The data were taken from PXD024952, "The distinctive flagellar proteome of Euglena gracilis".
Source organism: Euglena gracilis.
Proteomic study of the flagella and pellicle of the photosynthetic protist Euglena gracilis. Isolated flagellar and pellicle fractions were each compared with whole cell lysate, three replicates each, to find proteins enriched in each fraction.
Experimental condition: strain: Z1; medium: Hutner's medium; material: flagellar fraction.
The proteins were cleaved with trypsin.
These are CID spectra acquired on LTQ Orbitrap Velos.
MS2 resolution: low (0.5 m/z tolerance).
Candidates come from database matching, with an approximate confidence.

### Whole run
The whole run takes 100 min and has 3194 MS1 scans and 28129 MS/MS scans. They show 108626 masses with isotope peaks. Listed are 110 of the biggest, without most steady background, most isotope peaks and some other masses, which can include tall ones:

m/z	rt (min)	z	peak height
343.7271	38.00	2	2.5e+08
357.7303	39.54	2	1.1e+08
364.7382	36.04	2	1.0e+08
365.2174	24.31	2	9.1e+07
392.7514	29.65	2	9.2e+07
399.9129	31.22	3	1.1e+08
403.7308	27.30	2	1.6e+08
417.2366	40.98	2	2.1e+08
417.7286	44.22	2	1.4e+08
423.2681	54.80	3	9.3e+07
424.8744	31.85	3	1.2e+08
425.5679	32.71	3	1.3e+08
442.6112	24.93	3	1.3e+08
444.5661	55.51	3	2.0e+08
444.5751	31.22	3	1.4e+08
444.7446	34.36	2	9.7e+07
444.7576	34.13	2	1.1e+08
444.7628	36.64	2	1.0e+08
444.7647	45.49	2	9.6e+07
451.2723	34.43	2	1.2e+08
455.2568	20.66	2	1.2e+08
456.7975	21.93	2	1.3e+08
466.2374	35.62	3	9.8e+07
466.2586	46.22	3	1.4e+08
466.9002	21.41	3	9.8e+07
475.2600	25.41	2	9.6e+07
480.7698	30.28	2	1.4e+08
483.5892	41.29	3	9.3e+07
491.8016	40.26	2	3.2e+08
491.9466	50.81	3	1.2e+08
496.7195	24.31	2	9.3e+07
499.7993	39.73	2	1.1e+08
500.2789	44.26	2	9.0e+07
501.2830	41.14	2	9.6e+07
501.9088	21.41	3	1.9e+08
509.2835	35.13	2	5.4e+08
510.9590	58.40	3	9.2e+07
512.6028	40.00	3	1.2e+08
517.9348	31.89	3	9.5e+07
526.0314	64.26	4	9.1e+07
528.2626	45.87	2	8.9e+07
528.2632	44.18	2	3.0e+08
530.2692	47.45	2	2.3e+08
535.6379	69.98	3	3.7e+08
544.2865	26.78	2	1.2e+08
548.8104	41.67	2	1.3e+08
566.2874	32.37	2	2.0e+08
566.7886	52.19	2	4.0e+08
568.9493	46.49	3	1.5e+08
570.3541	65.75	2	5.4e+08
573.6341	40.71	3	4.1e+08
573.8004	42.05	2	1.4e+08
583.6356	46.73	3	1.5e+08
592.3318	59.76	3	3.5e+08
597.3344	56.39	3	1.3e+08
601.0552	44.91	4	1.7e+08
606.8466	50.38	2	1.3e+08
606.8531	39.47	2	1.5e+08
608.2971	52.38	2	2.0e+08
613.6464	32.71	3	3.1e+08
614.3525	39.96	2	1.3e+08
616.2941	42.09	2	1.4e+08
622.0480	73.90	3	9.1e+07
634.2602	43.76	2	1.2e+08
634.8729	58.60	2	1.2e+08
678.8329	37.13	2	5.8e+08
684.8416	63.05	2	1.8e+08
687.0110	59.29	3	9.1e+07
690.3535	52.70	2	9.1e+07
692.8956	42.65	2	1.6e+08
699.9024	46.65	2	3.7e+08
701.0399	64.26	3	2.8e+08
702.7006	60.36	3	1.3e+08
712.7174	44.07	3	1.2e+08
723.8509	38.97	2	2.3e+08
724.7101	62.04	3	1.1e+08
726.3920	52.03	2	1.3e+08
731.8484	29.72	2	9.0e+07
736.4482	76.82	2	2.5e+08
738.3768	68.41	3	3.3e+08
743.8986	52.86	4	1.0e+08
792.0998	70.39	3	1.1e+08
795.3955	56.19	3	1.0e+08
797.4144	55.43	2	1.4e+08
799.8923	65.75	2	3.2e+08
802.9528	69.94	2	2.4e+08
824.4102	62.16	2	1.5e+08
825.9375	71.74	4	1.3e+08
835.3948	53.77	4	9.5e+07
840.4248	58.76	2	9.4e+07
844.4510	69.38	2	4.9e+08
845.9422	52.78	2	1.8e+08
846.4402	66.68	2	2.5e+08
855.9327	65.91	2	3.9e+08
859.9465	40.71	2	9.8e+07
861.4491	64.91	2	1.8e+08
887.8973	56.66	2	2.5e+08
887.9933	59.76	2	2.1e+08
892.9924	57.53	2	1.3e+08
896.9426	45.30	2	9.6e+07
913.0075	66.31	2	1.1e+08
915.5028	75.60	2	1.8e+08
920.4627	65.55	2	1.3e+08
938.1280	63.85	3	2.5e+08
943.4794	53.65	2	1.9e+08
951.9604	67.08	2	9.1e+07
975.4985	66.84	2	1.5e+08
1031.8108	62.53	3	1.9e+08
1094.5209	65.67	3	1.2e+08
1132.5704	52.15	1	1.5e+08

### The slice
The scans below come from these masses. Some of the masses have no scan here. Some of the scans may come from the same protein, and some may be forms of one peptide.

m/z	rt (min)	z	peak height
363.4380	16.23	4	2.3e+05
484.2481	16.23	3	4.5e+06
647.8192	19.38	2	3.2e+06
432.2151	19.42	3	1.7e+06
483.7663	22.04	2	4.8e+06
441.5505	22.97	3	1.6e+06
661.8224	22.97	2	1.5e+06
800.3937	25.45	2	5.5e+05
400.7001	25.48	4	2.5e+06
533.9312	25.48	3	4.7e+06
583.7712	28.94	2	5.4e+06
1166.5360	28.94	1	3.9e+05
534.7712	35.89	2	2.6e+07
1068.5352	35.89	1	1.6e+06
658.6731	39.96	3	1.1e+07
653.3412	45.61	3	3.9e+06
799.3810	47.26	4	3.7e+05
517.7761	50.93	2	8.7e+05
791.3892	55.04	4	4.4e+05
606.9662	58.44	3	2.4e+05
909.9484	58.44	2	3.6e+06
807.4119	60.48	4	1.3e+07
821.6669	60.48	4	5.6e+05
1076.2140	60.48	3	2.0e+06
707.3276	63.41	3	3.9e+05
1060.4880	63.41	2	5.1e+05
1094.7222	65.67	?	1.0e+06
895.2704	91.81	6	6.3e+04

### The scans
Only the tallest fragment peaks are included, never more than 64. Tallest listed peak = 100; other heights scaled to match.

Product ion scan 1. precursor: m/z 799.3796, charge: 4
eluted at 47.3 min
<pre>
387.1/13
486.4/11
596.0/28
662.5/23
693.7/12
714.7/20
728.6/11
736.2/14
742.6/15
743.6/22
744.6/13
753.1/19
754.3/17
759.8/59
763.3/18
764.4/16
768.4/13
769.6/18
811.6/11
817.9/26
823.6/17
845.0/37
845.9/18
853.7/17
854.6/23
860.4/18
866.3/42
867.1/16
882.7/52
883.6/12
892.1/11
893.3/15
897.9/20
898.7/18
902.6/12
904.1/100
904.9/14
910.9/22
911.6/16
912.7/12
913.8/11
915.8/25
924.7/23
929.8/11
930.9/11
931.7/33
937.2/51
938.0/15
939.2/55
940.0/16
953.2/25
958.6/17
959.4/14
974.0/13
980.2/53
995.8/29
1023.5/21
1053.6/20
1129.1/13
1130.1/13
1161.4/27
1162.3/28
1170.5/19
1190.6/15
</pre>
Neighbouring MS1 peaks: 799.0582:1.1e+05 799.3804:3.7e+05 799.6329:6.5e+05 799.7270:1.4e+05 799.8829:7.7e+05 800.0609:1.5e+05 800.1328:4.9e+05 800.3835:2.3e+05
What each peak is: 823.6 -> y7, 1053.6 -> y9, 1190.6 -> y10, 596.0 -> y10^2, 939.2 -> y17^2, 995.8 -> y18^2, 1161.4 -> y21^2, 866.3 -> y23^3, 904.1 -> y24^3, 937.2 -> y25^3, 980.2 -> y26^3, 387.1 -> b3, 845.0 -> b15^2, 486.4 -> b8^2 or b4
Putative peptide: C(+57.02)PEVLM(+15.99)KPSM(+15.99)IGLEAC(+57.02)GVHETTFNSINK, probability 98%
From: Actin (O65204, Euglena gracilis)

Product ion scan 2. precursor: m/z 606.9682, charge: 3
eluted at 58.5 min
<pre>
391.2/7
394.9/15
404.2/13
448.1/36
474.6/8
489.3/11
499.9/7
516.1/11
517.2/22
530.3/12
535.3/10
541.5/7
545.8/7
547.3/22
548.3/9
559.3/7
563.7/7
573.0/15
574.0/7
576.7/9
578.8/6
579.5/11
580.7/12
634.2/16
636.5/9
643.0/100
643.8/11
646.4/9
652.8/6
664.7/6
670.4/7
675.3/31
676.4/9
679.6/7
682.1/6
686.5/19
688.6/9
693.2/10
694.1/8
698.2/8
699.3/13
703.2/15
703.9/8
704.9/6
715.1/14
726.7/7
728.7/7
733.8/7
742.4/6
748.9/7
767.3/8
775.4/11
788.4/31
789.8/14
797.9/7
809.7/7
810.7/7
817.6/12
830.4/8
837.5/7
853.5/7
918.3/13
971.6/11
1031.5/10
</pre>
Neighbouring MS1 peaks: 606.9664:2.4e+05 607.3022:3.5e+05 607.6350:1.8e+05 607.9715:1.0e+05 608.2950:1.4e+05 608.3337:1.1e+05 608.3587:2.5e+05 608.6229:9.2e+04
What each peak is: 391.2 -> y3, 448.1 -> y4, 547.3 -> y5, 675.3 -> y6, 788.4 -> y7, 394.9 -> y7^2, 643.0 -> y12^2, 699.3 -> y13^2, 535.3 -> b4, 918.3 -> b8, 1031.5 -> b9, 573.0 -> b10^2, 686.5 -> b12^2, 715.1 -> b13^2, 530.3 -> y5-NH3, 404.2 -> b3-H2O, 517.2 -> b4-H2O, 548.3 -> y5+i, 676.4 -> y6+i
Putative peptide: EYELPDGNIIQVGSER, probability 99%
From: Actin (O65204, Euglena gracilis)

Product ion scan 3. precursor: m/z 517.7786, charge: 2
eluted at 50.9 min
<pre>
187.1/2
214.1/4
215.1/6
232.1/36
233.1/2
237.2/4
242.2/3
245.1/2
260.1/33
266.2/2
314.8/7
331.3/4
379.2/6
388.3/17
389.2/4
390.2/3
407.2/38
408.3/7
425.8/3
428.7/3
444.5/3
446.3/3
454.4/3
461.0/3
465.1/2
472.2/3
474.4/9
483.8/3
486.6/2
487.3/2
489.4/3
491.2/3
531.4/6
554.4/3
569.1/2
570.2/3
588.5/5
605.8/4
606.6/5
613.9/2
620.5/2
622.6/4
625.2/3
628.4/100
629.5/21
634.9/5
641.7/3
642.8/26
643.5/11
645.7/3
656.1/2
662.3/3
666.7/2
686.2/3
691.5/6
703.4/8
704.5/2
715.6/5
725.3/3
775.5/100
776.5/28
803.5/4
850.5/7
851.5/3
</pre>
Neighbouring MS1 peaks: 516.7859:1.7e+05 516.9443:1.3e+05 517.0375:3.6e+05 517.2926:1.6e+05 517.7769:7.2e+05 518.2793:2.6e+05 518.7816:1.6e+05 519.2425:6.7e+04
What each peak is: 331.3 -> y3, 531.4 -> y5, 628.4 -> y6, 775.5 -> y7, 388.3 -> y7^2, 260.1 -> b2, 407.2 -> b3, 803.5 -> b7, 215.1 -> y2-NH3, 242.2 -> b2-H2O, 379.2 -> a3, 232.1 -> a2 or y2, 408.3 -> b3+i, 629.5 -> y6+i, 776.5 -> y7+i
Putative peptide: C(+57.02)VFPSIVGR, probability 99%
From: Actin (O65204, Euglena gracilis)

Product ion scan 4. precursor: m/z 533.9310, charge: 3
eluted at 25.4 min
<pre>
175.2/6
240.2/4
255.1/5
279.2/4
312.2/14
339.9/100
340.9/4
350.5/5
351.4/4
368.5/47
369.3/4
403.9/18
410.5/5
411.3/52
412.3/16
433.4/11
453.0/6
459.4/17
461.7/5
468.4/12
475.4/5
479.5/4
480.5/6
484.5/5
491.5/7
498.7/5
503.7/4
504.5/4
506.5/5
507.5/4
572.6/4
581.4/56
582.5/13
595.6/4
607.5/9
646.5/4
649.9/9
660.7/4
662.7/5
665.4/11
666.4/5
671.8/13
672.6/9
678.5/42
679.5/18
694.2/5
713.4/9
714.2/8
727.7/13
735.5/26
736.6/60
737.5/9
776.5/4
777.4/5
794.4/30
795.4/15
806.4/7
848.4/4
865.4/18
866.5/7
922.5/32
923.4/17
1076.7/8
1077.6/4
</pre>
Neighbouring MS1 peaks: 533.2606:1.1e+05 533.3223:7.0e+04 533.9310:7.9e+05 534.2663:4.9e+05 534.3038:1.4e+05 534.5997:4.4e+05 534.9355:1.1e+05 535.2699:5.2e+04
What each peak is: 175.2 -> y1, 312.2 -> y2, 411.3 -> y3, 581.4 -> y5, 678.5 -> y6, 339.9 -> y6^2, 735.5 -> y7, 368.5 -> y7^2, 806.4 -> y8, 403.9 -> y8^2, 468.4 -> y9^2, 607.5 -> y11^2, 671.8 -> y12^2, 736.6 -> y13^2, 665.4 -> b5, 794.4 -> b6, 865.4 -> b7, 433.4 -> b7^2, 922.5 -> b8, 461.7 -> b8^2, 1076.7 -> b10, 595.6 -> b11^2, 713.4 -> b13^2, 506.5 -> y4-H2O, 459.4 -> y9-H2O^2, 240.2 -> b2-H2O, 776.5 -> b6-H2O, 777.4 -> b6-NH3, 848.4 -> b7-NH3, 412.3 -> y3+i, 582.5 -> y5+i, 666.4 -> b5+i, 679.5 -> y6+i, 795.4 -> b6+i, 866.5 -> b7+i, 923.4 -> b8+i, 1077.6 -> b10+i
Putative peptide: KEEYDEAGPGIVHR, probability 99%
From: Actin (O65204, Euglena gracilis)

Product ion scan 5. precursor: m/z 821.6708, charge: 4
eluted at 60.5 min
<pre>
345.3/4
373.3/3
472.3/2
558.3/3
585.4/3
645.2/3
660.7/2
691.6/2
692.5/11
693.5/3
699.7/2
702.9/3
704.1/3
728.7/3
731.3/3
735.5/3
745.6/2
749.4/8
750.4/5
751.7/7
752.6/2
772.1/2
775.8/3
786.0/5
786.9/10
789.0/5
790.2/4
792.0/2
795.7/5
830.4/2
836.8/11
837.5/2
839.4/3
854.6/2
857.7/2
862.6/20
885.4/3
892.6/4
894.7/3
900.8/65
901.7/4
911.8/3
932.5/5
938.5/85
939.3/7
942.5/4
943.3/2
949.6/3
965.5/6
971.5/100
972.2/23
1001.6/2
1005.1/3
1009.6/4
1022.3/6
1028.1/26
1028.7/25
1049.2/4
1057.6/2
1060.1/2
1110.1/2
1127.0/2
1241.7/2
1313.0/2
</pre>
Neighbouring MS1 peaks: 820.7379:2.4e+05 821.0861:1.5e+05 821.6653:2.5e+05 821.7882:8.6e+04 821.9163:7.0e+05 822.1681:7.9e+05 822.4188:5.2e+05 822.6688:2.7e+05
What each peak is: 749.4 -> y6, 862.6 -> y7, 949.6 -> y8, 836.8 -> y14^2, 1005.1 -> y17^2, 900.8 -> y24^3, 938.5 -> y25^3, 971.5 -> y26^3, 1028.1 -> y28^3, 373.3 -> b4, 472.3 -> b5, 750.4 -> y6+i
Putative peptide: TTGIVLDC(+57.02)GDGVSHTVPIYEGYSLPH(+57.02)AVLR, probability 35%; alternatively TTGIVLDC(+57.02)GDGVSH(+57.02)TVPIYEGYSLPHAVLR, probability 20%; alternatively TTGIVLD(+57.02)C(+57.02)GDGVSHTVPIYEGYSLPHAVLR, probability 5%; alternatively something else, probability 40%
These differ only in where the modification sits.
From: Actin (O65204, Euglena gracilis), if the peptide is right

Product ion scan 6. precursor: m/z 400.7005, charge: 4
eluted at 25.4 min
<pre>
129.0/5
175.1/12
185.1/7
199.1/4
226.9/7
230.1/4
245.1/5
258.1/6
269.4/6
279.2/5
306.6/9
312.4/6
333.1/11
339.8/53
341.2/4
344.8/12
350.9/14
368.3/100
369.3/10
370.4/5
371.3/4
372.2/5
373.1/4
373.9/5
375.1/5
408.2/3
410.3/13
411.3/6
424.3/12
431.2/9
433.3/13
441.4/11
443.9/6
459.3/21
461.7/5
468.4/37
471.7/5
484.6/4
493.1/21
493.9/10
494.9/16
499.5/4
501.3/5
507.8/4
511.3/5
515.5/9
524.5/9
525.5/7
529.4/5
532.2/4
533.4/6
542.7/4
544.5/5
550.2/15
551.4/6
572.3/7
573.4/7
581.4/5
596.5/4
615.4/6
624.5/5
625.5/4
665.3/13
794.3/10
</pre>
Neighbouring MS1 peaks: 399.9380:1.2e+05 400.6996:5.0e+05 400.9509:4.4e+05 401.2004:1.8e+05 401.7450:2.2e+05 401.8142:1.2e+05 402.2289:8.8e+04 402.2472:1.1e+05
The same neutral mass as scan 4, at another charge and at about the same time. The peaks in common include that scan's b6, b7^2, b8^2, y1, y5, y6^2, y7^2 and y9^2.
What each peak is: 175.1 -> y1, 581.4 -> y5, 339.8 -> y6^2, 368.3 -> y7^2, 468.4 -> y9^2, 350.9 -> y10^3, 258.1 -> b2, 550.2 -> b4, 665.3 -> b5, 333.1 -> b5^2, 794.3 -> b6, 433.3 -> b7^2, 461.7 -> b8^2, 459.3 -> y9-H2O^2, 532.2 -> b4-H2O, 424.3 -> b7-H2O^2, 230.1 -> a2, 551.4 -> b4+i
Putative peptide: KEEYDEAGPGIVHR, probability 99%
From: Actin (O65204, Euglena gracilis)

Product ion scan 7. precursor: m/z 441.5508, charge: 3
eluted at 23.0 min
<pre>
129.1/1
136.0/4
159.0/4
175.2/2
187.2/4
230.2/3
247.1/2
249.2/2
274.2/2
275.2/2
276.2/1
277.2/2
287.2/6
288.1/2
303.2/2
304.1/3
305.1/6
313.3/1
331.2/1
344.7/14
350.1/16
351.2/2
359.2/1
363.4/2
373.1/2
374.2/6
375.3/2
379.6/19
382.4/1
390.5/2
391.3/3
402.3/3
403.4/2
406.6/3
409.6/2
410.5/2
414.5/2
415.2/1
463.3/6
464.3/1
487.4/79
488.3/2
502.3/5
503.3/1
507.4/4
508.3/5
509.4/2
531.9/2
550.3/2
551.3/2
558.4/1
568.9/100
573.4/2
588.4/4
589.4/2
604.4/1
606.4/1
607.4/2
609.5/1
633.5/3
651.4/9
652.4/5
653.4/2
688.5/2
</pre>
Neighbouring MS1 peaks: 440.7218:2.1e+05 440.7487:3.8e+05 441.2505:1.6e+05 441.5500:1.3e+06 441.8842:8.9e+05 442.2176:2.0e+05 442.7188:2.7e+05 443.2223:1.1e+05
What each peak is: 175.2 -> y1, 374.2 -> y3, 344.7 -> y6^2, 487.4 -> y9^2, 568.9 -> y10^2, 379.6 -> y10^3, 187.2 -> b2, 350.1 -> b3, 463.3 -> b4, 159.0 -> a2, 351.2 -> b3+i, 375.3 -> y3+i, 464.3 -> b4+i
Putative peptide: DAYIGDDAQAKR, probability 99%
From: Actin (O65204, Euglena gracilis)

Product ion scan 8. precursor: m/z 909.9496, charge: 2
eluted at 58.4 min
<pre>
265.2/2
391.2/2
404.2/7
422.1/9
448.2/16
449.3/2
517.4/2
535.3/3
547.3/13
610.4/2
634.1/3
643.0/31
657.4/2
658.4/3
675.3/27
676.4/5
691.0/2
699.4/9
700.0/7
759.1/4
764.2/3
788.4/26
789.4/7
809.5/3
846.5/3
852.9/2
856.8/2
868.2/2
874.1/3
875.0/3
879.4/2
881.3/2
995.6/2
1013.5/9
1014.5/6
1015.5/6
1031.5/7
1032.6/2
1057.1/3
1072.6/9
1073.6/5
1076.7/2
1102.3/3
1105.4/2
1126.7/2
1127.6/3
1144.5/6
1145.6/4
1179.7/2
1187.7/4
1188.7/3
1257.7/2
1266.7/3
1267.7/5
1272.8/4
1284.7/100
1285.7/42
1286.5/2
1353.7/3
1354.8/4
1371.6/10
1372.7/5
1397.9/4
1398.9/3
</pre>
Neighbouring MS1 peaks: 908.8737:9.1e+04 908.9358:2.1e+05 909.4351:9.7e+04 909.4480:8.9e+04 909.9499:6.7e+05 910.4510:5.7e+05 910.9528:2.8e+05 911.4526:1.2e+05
The same neutral mass as scan 2, in a different charge state and at about the same time. The peaks in common include that scan's b9, y3, y4, y5, y6, y7, y12^2 and y13^2.
What each peak is: 391.2 -> y3, 448.2 -> y4, 547.3 -> y5, 675.3 -> y6, 788.4 -> y7, 1072.6 -> y10, 1187.7 -> y11, 1284.7 -> y12, 643.0 -> y12^2, 1397.9 -> y13, 699.4 -> y13^2, 422.1 -> b3, 535.3 -> b4, 1031.5 -> b9, 1144.5 -> b10, 1272.8 -> b11, 1371.6 -> b12, 657.4 -> y6-H2O, 1266.7 -> y12-H2O, 404.2 -> b3-H2O, 1013.5 -> b9-H2O, 1126.7 -> b10-H2O, 1127.6 -> b10-NH3, 1353.7 -> b12-H2O, 265.2 -> a2, 449.3 -> y4+i, 676.4 -> y6+i, 789.4 -> y7+i, 1032.6 -> b9+i, 1073.6 -> y10+i, 1145.6 -> b10+i, 1188.7 -> y11+i, 1285.7 -> y12+i, 1372.7 -> b12+i, 1398.9 -> y13+i
Putative peptide: EYELPDGNIIQVGSER, probability 99%
From: Actin (O65204, Euglena gracilis)

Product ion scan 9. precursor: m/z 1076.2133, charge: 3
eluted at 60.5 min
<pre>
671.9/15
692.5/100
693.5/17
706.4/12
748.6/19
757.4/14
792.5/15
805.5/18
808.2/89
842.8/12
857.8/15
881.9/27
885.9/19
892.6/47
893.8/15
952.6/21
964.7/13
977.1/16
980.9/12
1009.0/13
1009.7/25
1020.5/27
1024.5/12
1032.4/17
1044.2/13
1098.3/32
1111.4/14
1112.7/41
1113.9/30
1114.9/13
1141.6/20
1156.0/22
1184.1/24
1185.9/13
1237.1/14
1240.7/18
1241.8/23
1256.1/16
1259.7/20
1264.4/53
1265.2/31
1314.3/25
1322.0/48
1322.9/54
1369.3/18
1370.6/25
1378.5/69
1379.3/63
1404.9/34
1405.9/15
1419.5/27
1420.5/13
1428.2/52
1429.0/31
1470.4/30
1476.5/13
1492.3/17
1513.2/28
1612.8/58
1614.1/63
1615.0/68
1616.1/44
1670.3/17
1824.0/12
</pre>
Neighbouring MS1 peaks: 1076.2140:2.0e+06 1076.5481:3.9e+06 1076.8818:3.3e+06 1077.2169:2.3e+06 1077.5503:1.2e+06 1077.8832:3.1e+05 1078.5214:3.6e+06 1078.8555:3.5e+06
What each peak is: 692.5 -> y6, 805.5 -> y7, 892.6 -> y8, 1112.7 -> y10, 1241.8 -> y11, 1404.9 -> y12, 1615.0 -> y14, 808.2 -> y14^2, 857.8 -> y15^2, 1020.5 -> y18^2, 1098.3 -> y20^2, 1156.0 -> y21^2, 1184.1 -> y22^2, 1264.4 -> y23^2, 1322.0 -> y24^2, 1378.5 -> y25^2, 1428.2 -> y26^2, 952.6 -> y26^3, 1513.2 -> y28^2, 1009.0 -> y28^3, 1032.4 -> b10, 757.4 -> b15^2, 1612.8 -> b16, 1470.4 -> b28^2, 980.9 -> b28^3, 1369.3 -> y25-H2O^2, 748.6 -> b15-H2O^2, 693.5 -> y6+i, 893.8 -> y8+i, 1113.9 -> y10+i, 1405.9 -> y12+i, 1616.1 -> y14+i
Putative peptide: TTGIVLDC(+57.02)GDGVSHTVPIYEGYSLPHAVLR, probability 99%
From: Actin (O65204, Euglena gracilis)

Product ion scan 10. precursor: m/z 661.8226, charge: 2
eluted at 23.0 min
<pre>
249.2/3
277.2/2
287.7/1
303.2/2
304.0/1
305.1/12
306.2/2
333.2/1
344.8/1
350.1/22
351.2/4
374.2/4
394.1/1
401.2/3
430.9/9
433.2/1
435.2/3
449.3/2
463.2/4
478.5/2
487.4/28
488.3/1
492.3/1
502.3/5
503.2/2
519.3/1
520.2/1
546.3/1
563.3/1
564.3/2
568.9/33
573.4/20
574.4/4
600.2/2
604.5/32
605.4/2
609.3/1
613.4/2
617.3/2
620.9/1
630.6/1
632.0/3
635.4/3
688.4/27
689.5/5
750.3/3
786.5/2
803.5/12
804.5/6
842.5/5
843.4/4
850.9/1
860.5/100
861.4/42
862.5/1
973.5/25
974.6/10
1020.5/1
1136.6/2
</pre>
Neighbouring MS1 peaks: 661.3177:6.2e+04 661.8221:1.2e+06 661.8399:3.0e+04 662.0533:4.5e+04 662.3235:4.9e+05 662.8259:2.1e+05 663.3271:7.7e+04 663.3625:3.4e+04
The same neutral mass as scan 7, at another charge and at about the same time. Shared peaks include that scan's b3, b4, y3, y9^2 and y10^2.
What each peak is: 303.2 -> y2, 374.2 -> y3, 573.4 -> y5, 688.4 -> y6, 803.5 -> y7, 860.5 -> y8, 430.9 -> y8^2, 973.5 -> y9, 487.4 -> y9^2, 1136.6 -> y10, 568.9 -> y10^2, 604.5 -> y11^2, 350.1 -> b3, 463.2 -> b4, 635.4 -> b6, 750.3 -> b7, 786.5 -> y7-NH3, 842.5 -> y8-H2O, 617.3 -> b6-H2O, 435.2 -> a4, 351.2 -> b3+i, 574.4 -> y5+i, 689.5 -> y6+i, 804.5 -> y7+i, 861.4 -> y8+i, 974.6 -> y9+i
Putative peptide: DAYIGDDAQAKR, probability 99%
From: Actin (O65204, Euglena gracilis)

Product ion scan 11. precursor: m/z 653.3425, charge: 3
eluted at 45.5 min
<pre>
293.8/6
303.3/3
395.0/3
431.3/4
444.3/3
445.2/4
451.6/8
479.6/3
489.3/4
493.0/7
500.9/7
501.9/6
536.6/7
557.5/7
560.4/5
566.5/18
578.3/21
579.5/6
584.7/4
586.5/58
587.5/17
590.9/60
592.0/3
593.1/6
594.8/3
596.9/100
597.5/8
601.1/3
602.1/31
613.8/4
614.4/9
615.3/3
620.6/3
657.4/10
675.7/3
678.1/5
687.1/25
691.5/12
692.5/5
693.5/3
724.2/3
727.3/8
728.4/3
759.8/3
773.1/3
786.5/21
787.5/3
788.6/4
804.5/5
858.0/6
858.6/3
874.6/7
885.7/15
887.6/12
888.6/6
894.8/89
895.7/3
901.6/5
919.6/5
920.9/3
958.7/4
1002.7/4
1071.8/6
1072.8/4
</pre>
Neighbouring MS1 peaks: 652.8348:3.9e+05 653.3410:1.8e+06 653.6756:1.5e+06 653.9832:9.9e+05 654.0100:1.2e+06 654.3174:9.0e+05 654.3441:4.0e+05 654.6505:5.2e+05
What each peak is: 489.3 -> y4, 586.5 -> y5, 657.4 -> y6, 786.5 -> y7, 887.6 -> y8, 500.9 -> y9^2, 557.5 -> y10^2, 724.2 -> y13^2, 894.8 -> y16^2, 596.9 -> y16^3, 958.7 -> b9, 1071.8 -> b10, 687.1 -> b13^2, 885.7 -> y16-H2O^2, 590.9 -> y16-H2O^3, 587.5 -> y5+i, 787.5 -> y7+i, 888.6 -> y8+i, 1072.8 -> b10+i
Putative peptide: VAPEDHPVLLTEAPMNPK, probability 99%
From: Actin (O65204, Euglena gracilis)

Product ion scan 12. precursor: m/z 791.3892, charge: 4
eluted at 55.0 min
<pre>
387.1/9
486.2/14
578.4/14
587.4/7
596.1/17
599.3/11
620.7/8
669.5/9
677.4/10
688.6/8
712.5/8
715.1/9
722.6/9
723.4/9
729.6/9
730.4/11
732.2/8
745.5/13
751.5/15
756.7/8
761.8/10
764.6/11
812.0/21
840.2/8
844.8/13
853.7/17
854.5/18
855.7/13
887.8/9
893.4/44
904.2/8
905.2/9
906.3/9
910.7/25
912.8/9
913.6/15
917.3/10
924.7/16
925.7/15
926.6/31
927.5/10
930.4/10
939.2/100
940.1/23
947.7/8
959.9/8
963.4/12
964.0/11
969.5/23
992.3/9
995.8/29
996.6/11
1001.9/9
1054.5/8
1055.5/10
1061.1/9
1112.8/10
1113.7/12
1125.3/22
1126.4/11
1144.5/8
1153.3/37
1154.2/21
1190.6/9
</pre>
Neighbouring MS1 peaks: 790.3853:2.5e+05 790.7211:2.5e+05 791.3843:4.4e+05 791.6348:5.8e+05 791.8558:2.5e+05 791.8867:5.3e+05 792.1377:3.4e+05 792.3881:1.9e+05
Relative to scan 1, this peptide measures about 31.96 Da lighter. Shared peaks include scan 1's b3, y10 and y17^2. Shifted by that mass, divided by the ion's charge: that scan's y24^3 to 893.4.
What each peak is: 722.6 -> y6, 1190.6 -> y10, 910.7 -> y16^2, 939.2 -> y17^2, 1061.1 -> y19^2, 1153.3 -> y21^2, 893.4 -> y24^3, 387.1 -> b3, 486.2 -> b4, 599.3 -> b5, 730.4 -> b6, 587.4 -> b10^2, 1055.5 -> b19^2
Putative peptide: C(+57.02)PEVLMKPSMIGLEAC(+57.02)GVHETTFNSINK, probability 99%
From: Actin (O65204, Euglena gracilis)

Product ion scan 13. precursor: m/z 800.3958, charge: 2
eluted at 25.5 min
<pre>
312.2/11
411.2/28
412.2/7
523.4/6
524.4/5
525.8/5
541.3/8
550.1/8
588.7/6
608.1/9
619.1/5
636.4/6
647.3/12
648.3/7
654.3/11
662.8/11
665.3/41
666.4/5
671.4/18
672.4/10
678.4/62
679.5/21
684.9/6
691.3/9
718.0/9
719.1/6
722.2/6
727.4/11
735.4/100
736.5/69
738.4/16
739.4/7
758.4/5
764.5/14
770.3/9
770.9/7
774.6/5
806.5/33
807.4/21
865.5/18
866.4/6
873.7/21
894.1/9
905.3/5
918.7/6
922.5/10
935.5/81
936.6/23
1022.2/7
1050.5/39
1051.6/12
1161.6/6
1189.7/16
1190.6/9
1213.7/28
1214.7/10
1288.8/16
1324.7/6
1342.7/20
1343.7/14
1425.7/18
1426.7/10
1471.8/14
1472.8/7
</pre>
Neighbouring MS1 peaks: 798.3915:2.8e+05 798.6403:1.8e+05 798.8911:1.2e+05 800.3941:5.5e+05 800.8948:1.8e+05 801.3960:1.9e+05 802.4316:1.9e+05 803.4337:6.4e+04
The same neutral mass as scan 4, at another charge and at about the same time. Shared peaks include that scan's b5, b7, b8, y2, y3, y6, y7 and y8.
What each peak is: 312.2 -> y2, 411.2 -> y3, 524.4 -> y4, 678.4 -> y6, 735.4 -> y7, 806.5 -> y8, 935.5 -> y9, 1050.5 -> y10, 525.8 -> y10^2, 1213.7 -> y11, 1342.7 -> y12, 1471.8 -> y13, 665.3 -> b5, 865.5 -> b7, 922.5 -> b8, 1425.7 -> b13, 1324.7 -> y12-H2O, 662.8 -> y12-H2O^2, 727.4 -> y13-H2O^2, 647.3 -> b5-H2O, 905.3 -> b8-NH3, 1161.6 -> a11, 412.2 -> y3+i, 666.4 -> b5+i, 679.5 -> y6+i, 807.4 -> y8+i, 866.4 -> b7+i, 936.6 -> y9+i, 1051.6 -> y10+i, 1214.7 -> y11+i, 1343.7 -> y12+i, 1426.7 -> b13+i, 1472.8 -> y13+i
Putative peptide: KEEYDEAGPGIVHR, probability 99%
From: Actin (O65204, Euglena gracilis)

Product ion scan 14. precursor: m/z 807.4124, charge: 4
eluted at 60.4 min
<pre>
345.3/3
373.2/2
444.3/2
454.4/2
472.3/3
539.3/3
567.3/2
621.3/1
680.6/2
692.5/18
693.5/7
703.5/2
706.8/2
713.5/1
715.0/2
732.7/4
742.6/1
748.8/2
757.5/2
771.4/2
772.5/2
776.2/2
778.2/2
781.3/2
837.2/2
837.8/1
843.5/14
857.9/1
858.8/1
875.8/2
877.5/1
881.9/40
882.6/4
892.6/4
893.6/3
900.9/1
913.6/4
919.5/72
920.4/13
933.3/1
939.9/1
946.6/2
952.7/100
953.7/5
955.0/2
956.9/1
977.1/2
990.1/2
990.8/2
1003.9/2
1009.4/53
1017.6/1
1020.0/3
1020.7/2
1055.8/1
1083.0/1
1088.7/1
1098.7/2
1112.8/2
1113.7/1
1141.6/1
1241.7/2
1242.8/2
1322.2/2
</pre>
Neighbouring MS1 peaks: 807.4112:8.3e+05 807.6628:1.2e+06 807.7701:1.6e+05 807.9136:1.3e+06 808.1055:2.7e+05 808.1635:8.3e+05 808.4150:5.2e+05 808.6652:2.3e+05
Same neutral mass as scan 9, in a different charge state and at about the same time. The peaks in common include that scan's b15^2, y6, y8, y11 and y18^2.
What each peak is: 692.5 -> y6, 892.6 -> y8, 1241.7 -> y11, 1020.0 -> y18^2, 732.7 -> y20^3, 881.9 -> y24^3, 919.5 -> y25^3, 990.1 -> y27^3, 373.2 -> b4, 472.3 -> b5, 757.5 -> b15^2, 345.3 -> a4, 843.5 -> y23^3 or b8-NH3, 693.5 -> y6+i, 893.6 -> y8+i, 1242.8 -> y11+i
Putative peptide: TTGIVLDC(+57.02)GDGVSHTVPIYEGYSLPHAVLR, probability 99%
From: Actin (O65204, Euglena gracilis)

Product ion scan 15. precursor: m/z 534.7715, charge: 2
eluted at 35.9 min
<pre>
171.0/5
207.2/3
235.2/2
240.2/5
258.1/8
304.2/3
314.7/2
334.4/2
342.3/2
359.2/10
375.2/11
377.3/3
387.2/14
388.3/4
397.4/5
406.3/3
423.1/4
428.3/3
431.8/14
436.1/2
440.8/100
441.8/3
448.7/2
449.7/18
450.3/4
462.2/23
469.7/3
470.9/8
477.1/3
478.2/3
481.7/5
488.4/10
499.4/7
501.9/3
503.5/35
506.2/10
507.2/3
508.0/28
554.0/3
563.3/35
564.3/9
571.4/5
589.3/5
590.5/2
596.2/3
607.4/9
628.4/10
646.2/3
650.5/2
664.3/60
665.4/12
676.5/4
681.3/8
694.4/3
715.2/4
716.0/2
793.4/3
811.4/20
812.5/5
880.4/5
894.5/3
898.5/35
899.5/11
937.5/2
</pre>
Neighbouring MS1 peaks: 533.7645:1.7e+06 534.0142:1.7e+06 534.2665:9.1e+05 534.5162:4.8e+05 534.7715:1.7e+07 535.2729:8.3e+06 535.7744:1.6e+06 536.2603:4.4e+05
What each peak is: 304.2 -> y2, 375.2 -> y3, 462.2 -> y4, 563.3 -> y5, 664.3 -> y6, 811.4 -> y7, 406.3 -> y7^2, 898.5 -> y8, 449.7 -> y8^2, 171.0 -> b2, 258.1 -> b3, 506.2 -> b5, 607.4 -> b6, 694.4 -> b7, 894.5 -> b9, 793.4 -> y7-H2O, 880.4 -> y8-H2O, 440.8 -> y8-H2O^2, 240.2 -> b3-H2O, 387.2 -> b4-H2O, 488.4 -> b5-H2O, 589.3 -> b6-H2O, 377.3 -> a4, 478.2 -> a5, 388.3 -> b4-H2O+i, 507.2 -> b5+i, 564.3 -> y5+i, 665.4 -> y6+i, 812.5 -> y7+i, 899.5 -> y8+i
Putative peptide: GLSFTTSAER, probability 99%
From: Actin (O65204, Euglena gracilis)

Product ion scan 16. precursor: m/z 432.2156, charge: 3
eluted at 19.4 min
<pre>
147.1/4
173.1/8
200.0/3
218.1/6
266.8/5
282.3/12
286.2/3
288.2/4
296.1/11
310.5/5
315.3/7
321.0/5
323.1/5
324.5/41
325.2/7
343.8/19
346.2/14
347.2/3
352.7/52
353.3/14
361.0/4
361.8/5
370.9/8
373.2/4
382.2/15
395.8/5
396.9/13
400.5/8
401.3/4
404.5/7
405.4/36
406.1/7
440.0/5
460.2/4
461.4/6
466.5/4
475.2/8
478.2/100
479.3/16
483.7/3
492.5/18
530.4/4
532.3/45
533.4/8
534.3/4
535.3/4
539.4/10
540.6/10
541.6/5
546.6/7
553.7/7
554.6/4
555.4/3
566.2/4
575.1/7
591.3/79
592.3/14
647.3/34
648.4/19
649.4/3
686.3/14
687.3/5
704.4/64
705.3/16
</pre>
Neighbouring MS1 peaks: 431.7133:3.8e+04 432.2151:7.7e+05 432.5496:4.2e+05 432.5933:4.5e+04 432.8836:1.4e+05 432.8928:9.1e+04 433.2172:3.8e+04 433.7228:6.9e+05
What each peak is: 147.1 -> y1, 218.1 -> y2, 346.2 -> y3, 532.3 -> y5, 647.3 -> y6, 704.4 -> y7, 352.7 -> y7^2, 478.2 -> b4, 591.3 -> b5, 382.2 -> b7^2, 475.2 -> b9^2, 539.4 -> b10^2, 686.3 -> y7-H2O, 343.8 -> y7-H2O^2, 460.2 -> b4-H2O, 324.5 -> y6^2 or b6^2, 479.3 -> b4+i, 533.4 -> y5+i, 592.3 -> b5+i, 705.3 -> y7+i
Putative peptide: KDAYIGDDAQAK, probability 99%
From: Actin (O65204, Euglena gracilis)

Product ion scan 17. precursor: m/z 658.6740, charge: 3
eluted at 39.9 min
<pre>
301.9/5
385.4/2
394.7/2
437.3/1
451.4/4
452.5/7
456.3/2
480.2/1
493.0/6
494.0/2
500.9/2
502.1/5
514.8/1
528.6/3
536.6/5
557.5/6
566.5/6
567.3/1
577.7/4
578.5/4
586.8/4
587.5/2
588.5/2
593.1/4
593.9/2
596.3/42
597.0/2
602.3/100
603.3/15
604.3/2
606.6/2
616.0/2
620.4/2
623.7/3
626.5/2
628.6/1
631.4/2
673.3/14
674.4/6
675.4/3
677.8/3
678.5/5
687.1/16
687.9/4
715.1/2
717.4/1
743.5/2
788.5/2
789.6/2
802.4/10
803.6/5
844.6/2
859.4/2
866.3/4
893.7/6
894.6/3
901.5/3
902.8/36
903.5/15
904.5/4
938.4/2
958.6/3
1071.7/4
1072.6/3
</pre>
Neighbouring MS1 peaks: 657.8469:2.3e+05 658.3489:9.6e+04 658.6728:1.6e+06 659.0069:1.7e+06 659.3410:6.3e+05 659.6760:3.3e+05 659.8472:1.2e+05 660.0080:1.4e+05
Compared with scan 11, this peptide measures about 15.99 Da heavier. Shared peaks include that scan's b9, b10 and b13^2. Shifted by that mass, divided by the ion's charge: that scan's y5 to 602.3, y6 to 673.3, y7 to 802.4, y8 to 903.5, y16^2 to 902.8.
What each peak is: 602.3 -> y5, 673.3 -> y6, 802.4 -> y7, 903.5 -> y8, 902.8 -> y16^2, 958.6 -> b9, 1071.7 -> b10, 536.6 -> b10^2, 586.8 -> b11^2, 687.1 -> b13^2, 596.3 -> y16-H2O^3, 603.3 -> y5+i, 674.4 -> y6+i, 803.6 -> y7+i, 904.5 -> y8+i, 1072.6 -> b10+i
Putative peptide: VAPEDHPVLLTEAPM(+15.99)NPK, probability 98%
From: Actin (O65204, Euglena gracilis)

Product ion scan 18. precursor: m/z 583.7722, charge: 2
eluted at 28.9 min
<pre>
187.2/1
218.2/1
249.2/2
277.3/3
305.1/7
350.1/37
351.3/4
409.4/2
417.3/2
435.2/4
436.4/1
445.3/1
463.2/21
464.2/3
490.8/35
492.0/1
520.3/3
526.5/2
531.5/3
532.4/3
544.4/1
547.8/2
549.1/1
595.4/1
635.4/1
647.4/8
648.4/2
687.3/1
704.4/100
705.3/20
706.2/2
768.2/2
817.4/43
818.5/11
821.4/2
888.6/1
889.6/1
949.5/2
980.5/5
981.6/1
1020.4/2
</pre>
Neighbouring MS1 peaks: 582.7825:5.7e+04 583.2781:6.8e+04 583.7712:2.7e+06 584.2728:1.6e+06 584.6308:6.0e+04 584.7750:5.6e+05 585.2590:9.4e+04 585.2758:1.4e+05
Against scan 16, this peptide measures about 128.10 Da lighter. Shared peaks include that scan's y2, y5, y6 and y7. Moved by the same mass: that scan's b4 to 350.1 (b3 here), b5 to 463.2 (b4 here).
What each peak is: 218.2 -> y2, 417.3 -> y4, 532.4 -> y5, 647.4 -> y6, 704.4 -> y7, 817.4 -> y8, 980.5 -> y9, 490.8 -> y9^2, 350.1 -> b3, 463.2 -> b4, 520.3 -> b5, 821.4 -> b8, 1020.4 -> b10, 435.2 -> a4, 351.3 -> b3+i, 464.2 -> b4+i, 648.4 -> y6+i, 705.3 -> y7+i, 818.5 -> y8+i, 981.6 -> y9+i
Putative peptide: DAYIGDDAQAK, probability 99%
From: Actin (O65204, Euglena gracilis)

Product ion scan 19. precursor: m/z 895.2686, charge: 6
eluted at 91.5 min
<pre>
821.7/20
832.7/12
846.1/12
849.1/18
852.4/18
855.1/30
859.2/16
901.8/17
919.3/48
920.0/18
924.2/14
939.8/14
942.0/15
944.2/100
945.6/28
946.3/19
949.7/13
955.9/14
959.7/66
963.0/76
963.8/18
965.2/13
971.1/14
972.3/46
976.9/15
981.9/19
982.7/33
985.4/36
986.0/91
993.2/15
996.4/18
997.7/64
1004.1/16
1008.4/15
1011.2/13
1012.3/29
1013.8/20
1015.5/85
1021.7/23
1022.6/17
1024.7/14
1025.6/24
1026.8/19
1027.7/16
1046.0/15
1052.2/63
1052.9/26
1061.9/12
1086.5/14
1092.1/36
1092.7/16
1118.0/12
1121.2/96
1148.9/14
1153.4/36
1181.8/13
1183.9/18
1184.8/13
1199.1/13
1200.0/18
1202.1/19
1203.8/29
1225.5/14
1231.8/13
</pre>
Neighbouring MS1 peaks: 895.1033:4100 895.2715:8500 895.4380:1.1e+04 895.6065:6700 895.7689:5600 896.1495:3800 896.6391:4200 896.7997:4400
What each peak is: -
Putative peptide: no reliable match

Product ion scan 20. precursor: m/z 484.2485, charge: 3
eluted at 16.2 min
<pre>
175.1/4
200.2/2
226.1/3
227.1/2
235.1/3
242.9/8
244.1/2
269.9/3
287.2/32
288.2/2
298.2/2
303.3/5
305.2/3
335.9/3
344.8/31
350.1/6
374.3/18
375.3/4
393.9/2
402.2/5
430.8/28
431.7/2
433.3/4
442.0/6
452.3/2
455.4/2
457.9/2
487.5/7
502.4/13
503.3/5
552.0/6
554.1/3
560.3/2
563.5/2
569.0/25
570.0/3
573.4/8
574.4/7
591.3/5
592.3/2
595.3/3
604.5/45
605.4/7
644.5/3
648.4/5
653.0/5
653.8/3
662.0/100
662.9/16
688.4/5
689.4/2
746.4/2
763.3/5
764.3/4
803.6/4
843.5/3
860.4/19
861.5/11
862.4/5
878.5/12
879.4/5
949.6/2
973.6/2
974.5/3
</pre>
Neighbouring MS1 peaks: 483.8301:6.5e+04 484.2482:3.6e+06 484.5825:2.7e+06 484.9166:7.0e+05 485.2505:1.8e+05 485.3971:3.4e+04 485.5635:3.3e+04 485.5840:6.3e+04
Relative to scan 10, this peptide measures about 128.09 Da heavier. The peaks in common include scan 10's y2, y3, y5, y6, y8, y9, y10^2 and y11^2. Moved by the same mass: that scan's b4 to 591.3 (b5 here), b6 to 763.3 (b7 here), b7 to 878.5 (b8 here).
What each peak is: 175.1 -> y1, 303.3 -> y2, 374.3 -> y3, 502.4 -> y4, 573.4 -> y5, 688.4 -> y6, 344.8 -> y6^2, 402.2 -> y7^2, 860.4 -> y8, 973.6 -> y9, 569.0 -> y10^2, 604.5 -> y11^2, 662.0 -> y12^2, 244.1 -> b2, 591.3 -> b5, 648.4 -> b6, 763.3 -> b7, 878.5 -> b8, 949.6 -> b9, 226.1 -> b2-H2O, 298.2 -> b3-NH3, 287.2 -> a3, 430.8 -> y8^2 or b8-H2O^2, 375.3 -> y3+i, 503.3 -> y4+i, 592.3 -> b5+i, 689.4 -> y6+i, 861.5 -> y8+i, 879.4 -> b8+i
Putative peptide: KDAYIGDDAQAKR, probability 99%
From: Actin (O65204, Euglena gracilis)

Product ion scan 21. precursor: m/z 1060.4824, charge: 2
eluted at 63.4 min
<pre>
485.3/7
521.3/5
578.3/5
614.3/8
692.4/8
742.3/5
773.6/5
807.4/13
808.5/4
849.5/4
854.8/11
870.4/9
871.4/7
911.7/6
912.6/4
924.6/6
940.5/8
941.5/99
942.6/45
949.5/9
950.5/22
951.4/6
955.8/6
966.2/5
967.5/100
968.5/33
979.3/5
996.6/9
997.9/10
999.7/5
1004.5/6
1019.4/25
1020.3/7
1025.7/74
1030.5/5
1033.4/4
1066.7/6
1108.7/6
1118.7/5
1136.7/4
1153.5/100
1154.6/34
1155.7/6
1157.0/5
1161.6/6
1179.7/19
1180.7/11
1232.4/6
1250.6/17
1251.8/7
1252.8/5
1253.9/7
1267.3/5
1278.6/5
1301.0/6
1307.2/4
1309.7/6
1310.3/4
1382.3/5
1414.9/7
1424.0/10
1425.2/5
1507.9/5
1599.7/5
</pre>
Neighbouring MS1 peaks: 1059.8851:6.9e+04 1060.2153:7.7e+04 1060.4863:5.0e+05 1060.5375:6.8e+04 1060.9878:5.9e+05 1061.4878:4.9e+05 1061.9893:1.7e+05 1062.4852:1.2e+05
What each peak is: 521.3 -> y5, 578.3 -> y6, 692.4 -> y7, 807.4 -> y8, 967.5 -> y9, 1179.7 -> y11, 1250.6 -> y12, 485.3 -> b4, 614.3 -> b5, 742.3 -> b6, 870.4 -> b7, 941.5 -> b8, 1153.5 -> b10, 1599.7 -> b14, 949.5 -> y9-H2O, 1161.6 -> y11-H2O, 924.6 -> b8-NH3, 1136.7 -> b10-NH3, 808.5 -> y8+i, 942.6 -> b8+i, 968.5 -> y9+i, 1154.6 -> b10+i, 1180.7 -> y11+i, 1251.8 -> y12+i
Putative peptide: (+42.01)-AEEIEQQALVC(+57.02)DNGSGMVK, probability 99%
From: Actin (O65204, Euglena gracilis)

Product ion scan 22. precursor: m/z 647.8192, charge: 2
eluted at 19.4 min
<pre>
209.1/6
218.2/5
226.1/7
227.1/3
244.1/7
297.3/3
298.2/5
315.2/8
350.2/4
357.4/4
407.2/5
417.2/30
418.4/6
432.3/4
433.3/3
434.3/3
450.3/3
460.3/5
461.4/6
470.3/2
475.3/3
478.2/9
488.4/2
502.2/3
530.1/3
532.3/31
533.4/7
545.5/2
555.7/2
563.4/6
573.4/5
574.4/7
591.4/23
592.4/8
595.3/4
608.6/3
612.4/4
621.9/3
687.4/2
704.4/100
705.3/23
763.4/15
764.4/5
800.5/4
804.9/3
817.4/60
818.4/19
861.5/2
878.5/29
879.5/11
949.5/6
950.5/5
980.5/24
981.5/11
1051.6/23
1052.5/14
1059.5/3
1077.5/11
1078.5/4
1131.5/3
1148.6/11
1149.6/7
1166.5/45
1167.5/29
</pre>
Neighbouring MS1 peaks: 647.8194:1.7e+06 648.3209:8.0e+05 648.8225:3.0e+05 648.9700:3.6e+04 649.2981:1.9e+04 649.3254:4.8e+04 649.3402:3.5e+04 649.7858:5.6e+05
The same neutral mass as scan 16, in a different charge state and at about the same time. The peaks in common include scan 16's b4, b5, y2, y5 and y7.
What each peak is: 218.2 -> y2, 417.2 -> y4, 532.3 -> y5, 704.4 -> y7, 817.4 -> y8, 980.5 -> y9, 1051.6 -> y10, 1166.5 -> y11, 244.1 -> b2, 315.2 -> b3, 478.2 -> b4, 591.4 -> b5, 763.4 -> b7, 878.5 -> b8, 949.5 -> b9, 1077.5 -> b10, 1148.6 -> b11, 800.5 -> y8-NH3, 226.1 -> b2-H2O, 297.3 -> b3-H2O, 298.2 -> b3-NH3, 460.3 -> b4-H2O, 573.4 -> b5-H2O, 574.4 -> b5-NH3, 1059.5 -> b10-H2O, 1131.5 -> b11-NH3, 450.3 -> a4, 563.4 -> a5, 418.4 -> y4+i, 533.4 -> y5+i, 592.4 -> b5+i, 705.3 -> y7+i, 764.4 -> b7+i, 818.4 -> y8+i, 879.5 -> b8+i, 981.5 -> y9+i, 1052.5 -> y10+i, 1078.5 -> b10+i, 1149.6 -> b11+i, 1167.5 -> y11+i
Putative peptide: KDAYIGDDAQAK, probability 99%
From: Actin (O65204, Euglena gracilis)

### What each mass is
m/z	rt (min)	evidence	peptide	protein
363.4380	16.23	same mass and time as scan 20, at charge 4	KDAYIGDDAQAKR	Actin (O65204)
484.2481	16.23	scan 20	KDAYIGDDAQAKR	Actin (O65204)
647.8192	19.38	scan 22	KDAYIGDDAQAK	Actin (O65204)
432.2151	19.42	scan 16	KDAYIGDDAQAK	Actin (O65204)
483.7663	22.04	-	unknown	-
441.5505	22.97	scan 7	DAYIGDDAQAKR	Actin (O65204)
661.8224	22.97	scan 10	DAYIGDDAQAKR	Actin (O65204)
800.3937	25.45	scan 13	KEEYDEAGPGIVHR	Actin (O65204)
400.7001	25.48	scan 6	KEEYDEAGPGIVHR	Actin (O65204)
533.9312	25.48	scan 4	KEEYDEAGPGIVHR	Actin (O65204)
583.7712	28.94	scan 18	DAYIGDDAQAK	Actin (O65204)
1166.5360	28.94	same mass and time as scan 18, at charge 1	DAYIGDDAQAK	Actin (O65204)
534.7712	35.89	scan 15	GLSFTTSAER	Actin (O65204)
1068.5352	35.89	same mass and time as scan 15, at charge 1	GLSFTTSAER	Actin (O65204)
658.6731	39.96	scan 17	VAPEDHPVLLTEAPM(+15.99)NPK	Actin (O65204)
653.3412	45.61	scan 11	VAPEDHPVLLTEAPMNPK	Actin (O65204)
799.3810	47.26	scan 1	C(+57.02)PEVLM(+15.99)KPSM(+15.99)IGLEAC(+57.02)GVHETTFNSINK	Actin (O65204)
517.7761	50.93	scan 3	C(+57.02)VFPSIVGR	Actin (O65204)
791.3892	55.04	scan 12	C(+57.02)PEVLMKPSMIGLEAC(+57.02)GVHETTFNSINK	Actin (O65204)
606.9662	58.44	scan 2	EYELPDGNIIQVGSER	Actin (O65204)
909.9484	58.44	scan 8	EYELPDGNIIQVGSER	Actin (O65204)
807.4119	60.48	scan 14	TTGIVLDC(+57.02)GDGVSHTVPIYEGYSLPHAVLR	Actin (O65204)
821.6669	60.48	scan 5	TTGIVLDC(+57.02)GDGVSHTVPIYEGYSLPH(+57.02)AVLR (only a guess)	Actin (O65204), if the peptide is right
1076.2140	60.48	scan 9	TTGIVLDC(+57.02)GDGVSHTVPIYEGYSLPHAVLR	Actin (O65204)
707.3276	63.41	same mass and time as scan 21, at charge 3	(+42.01)-AEEIEQQALVC(+57.02)DNGSGMVK	Actin (O65204)
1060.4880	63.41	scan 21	(+42.01)-AEEIEQQALVC(+57.02)DNGSGMVK	Actin (O65204)
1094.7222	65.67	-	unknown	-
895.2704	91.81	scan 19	unknown	-

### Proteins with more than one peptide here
- Scans 1, 2, 3, 4, 6, 7, 8, 9, 10, 11, 12, 13, 14, 15, 16, 17, 18, 20, 21 and 22: 12 peptides of Actin (O65204, Euglena gracilis). These scans cover residues 2-20, 31-39, 52-64, 98-115, 150-179, 199-208, 241-256, 259-286 and 361-374 of its 377 residues. Scan 5 may belong here too.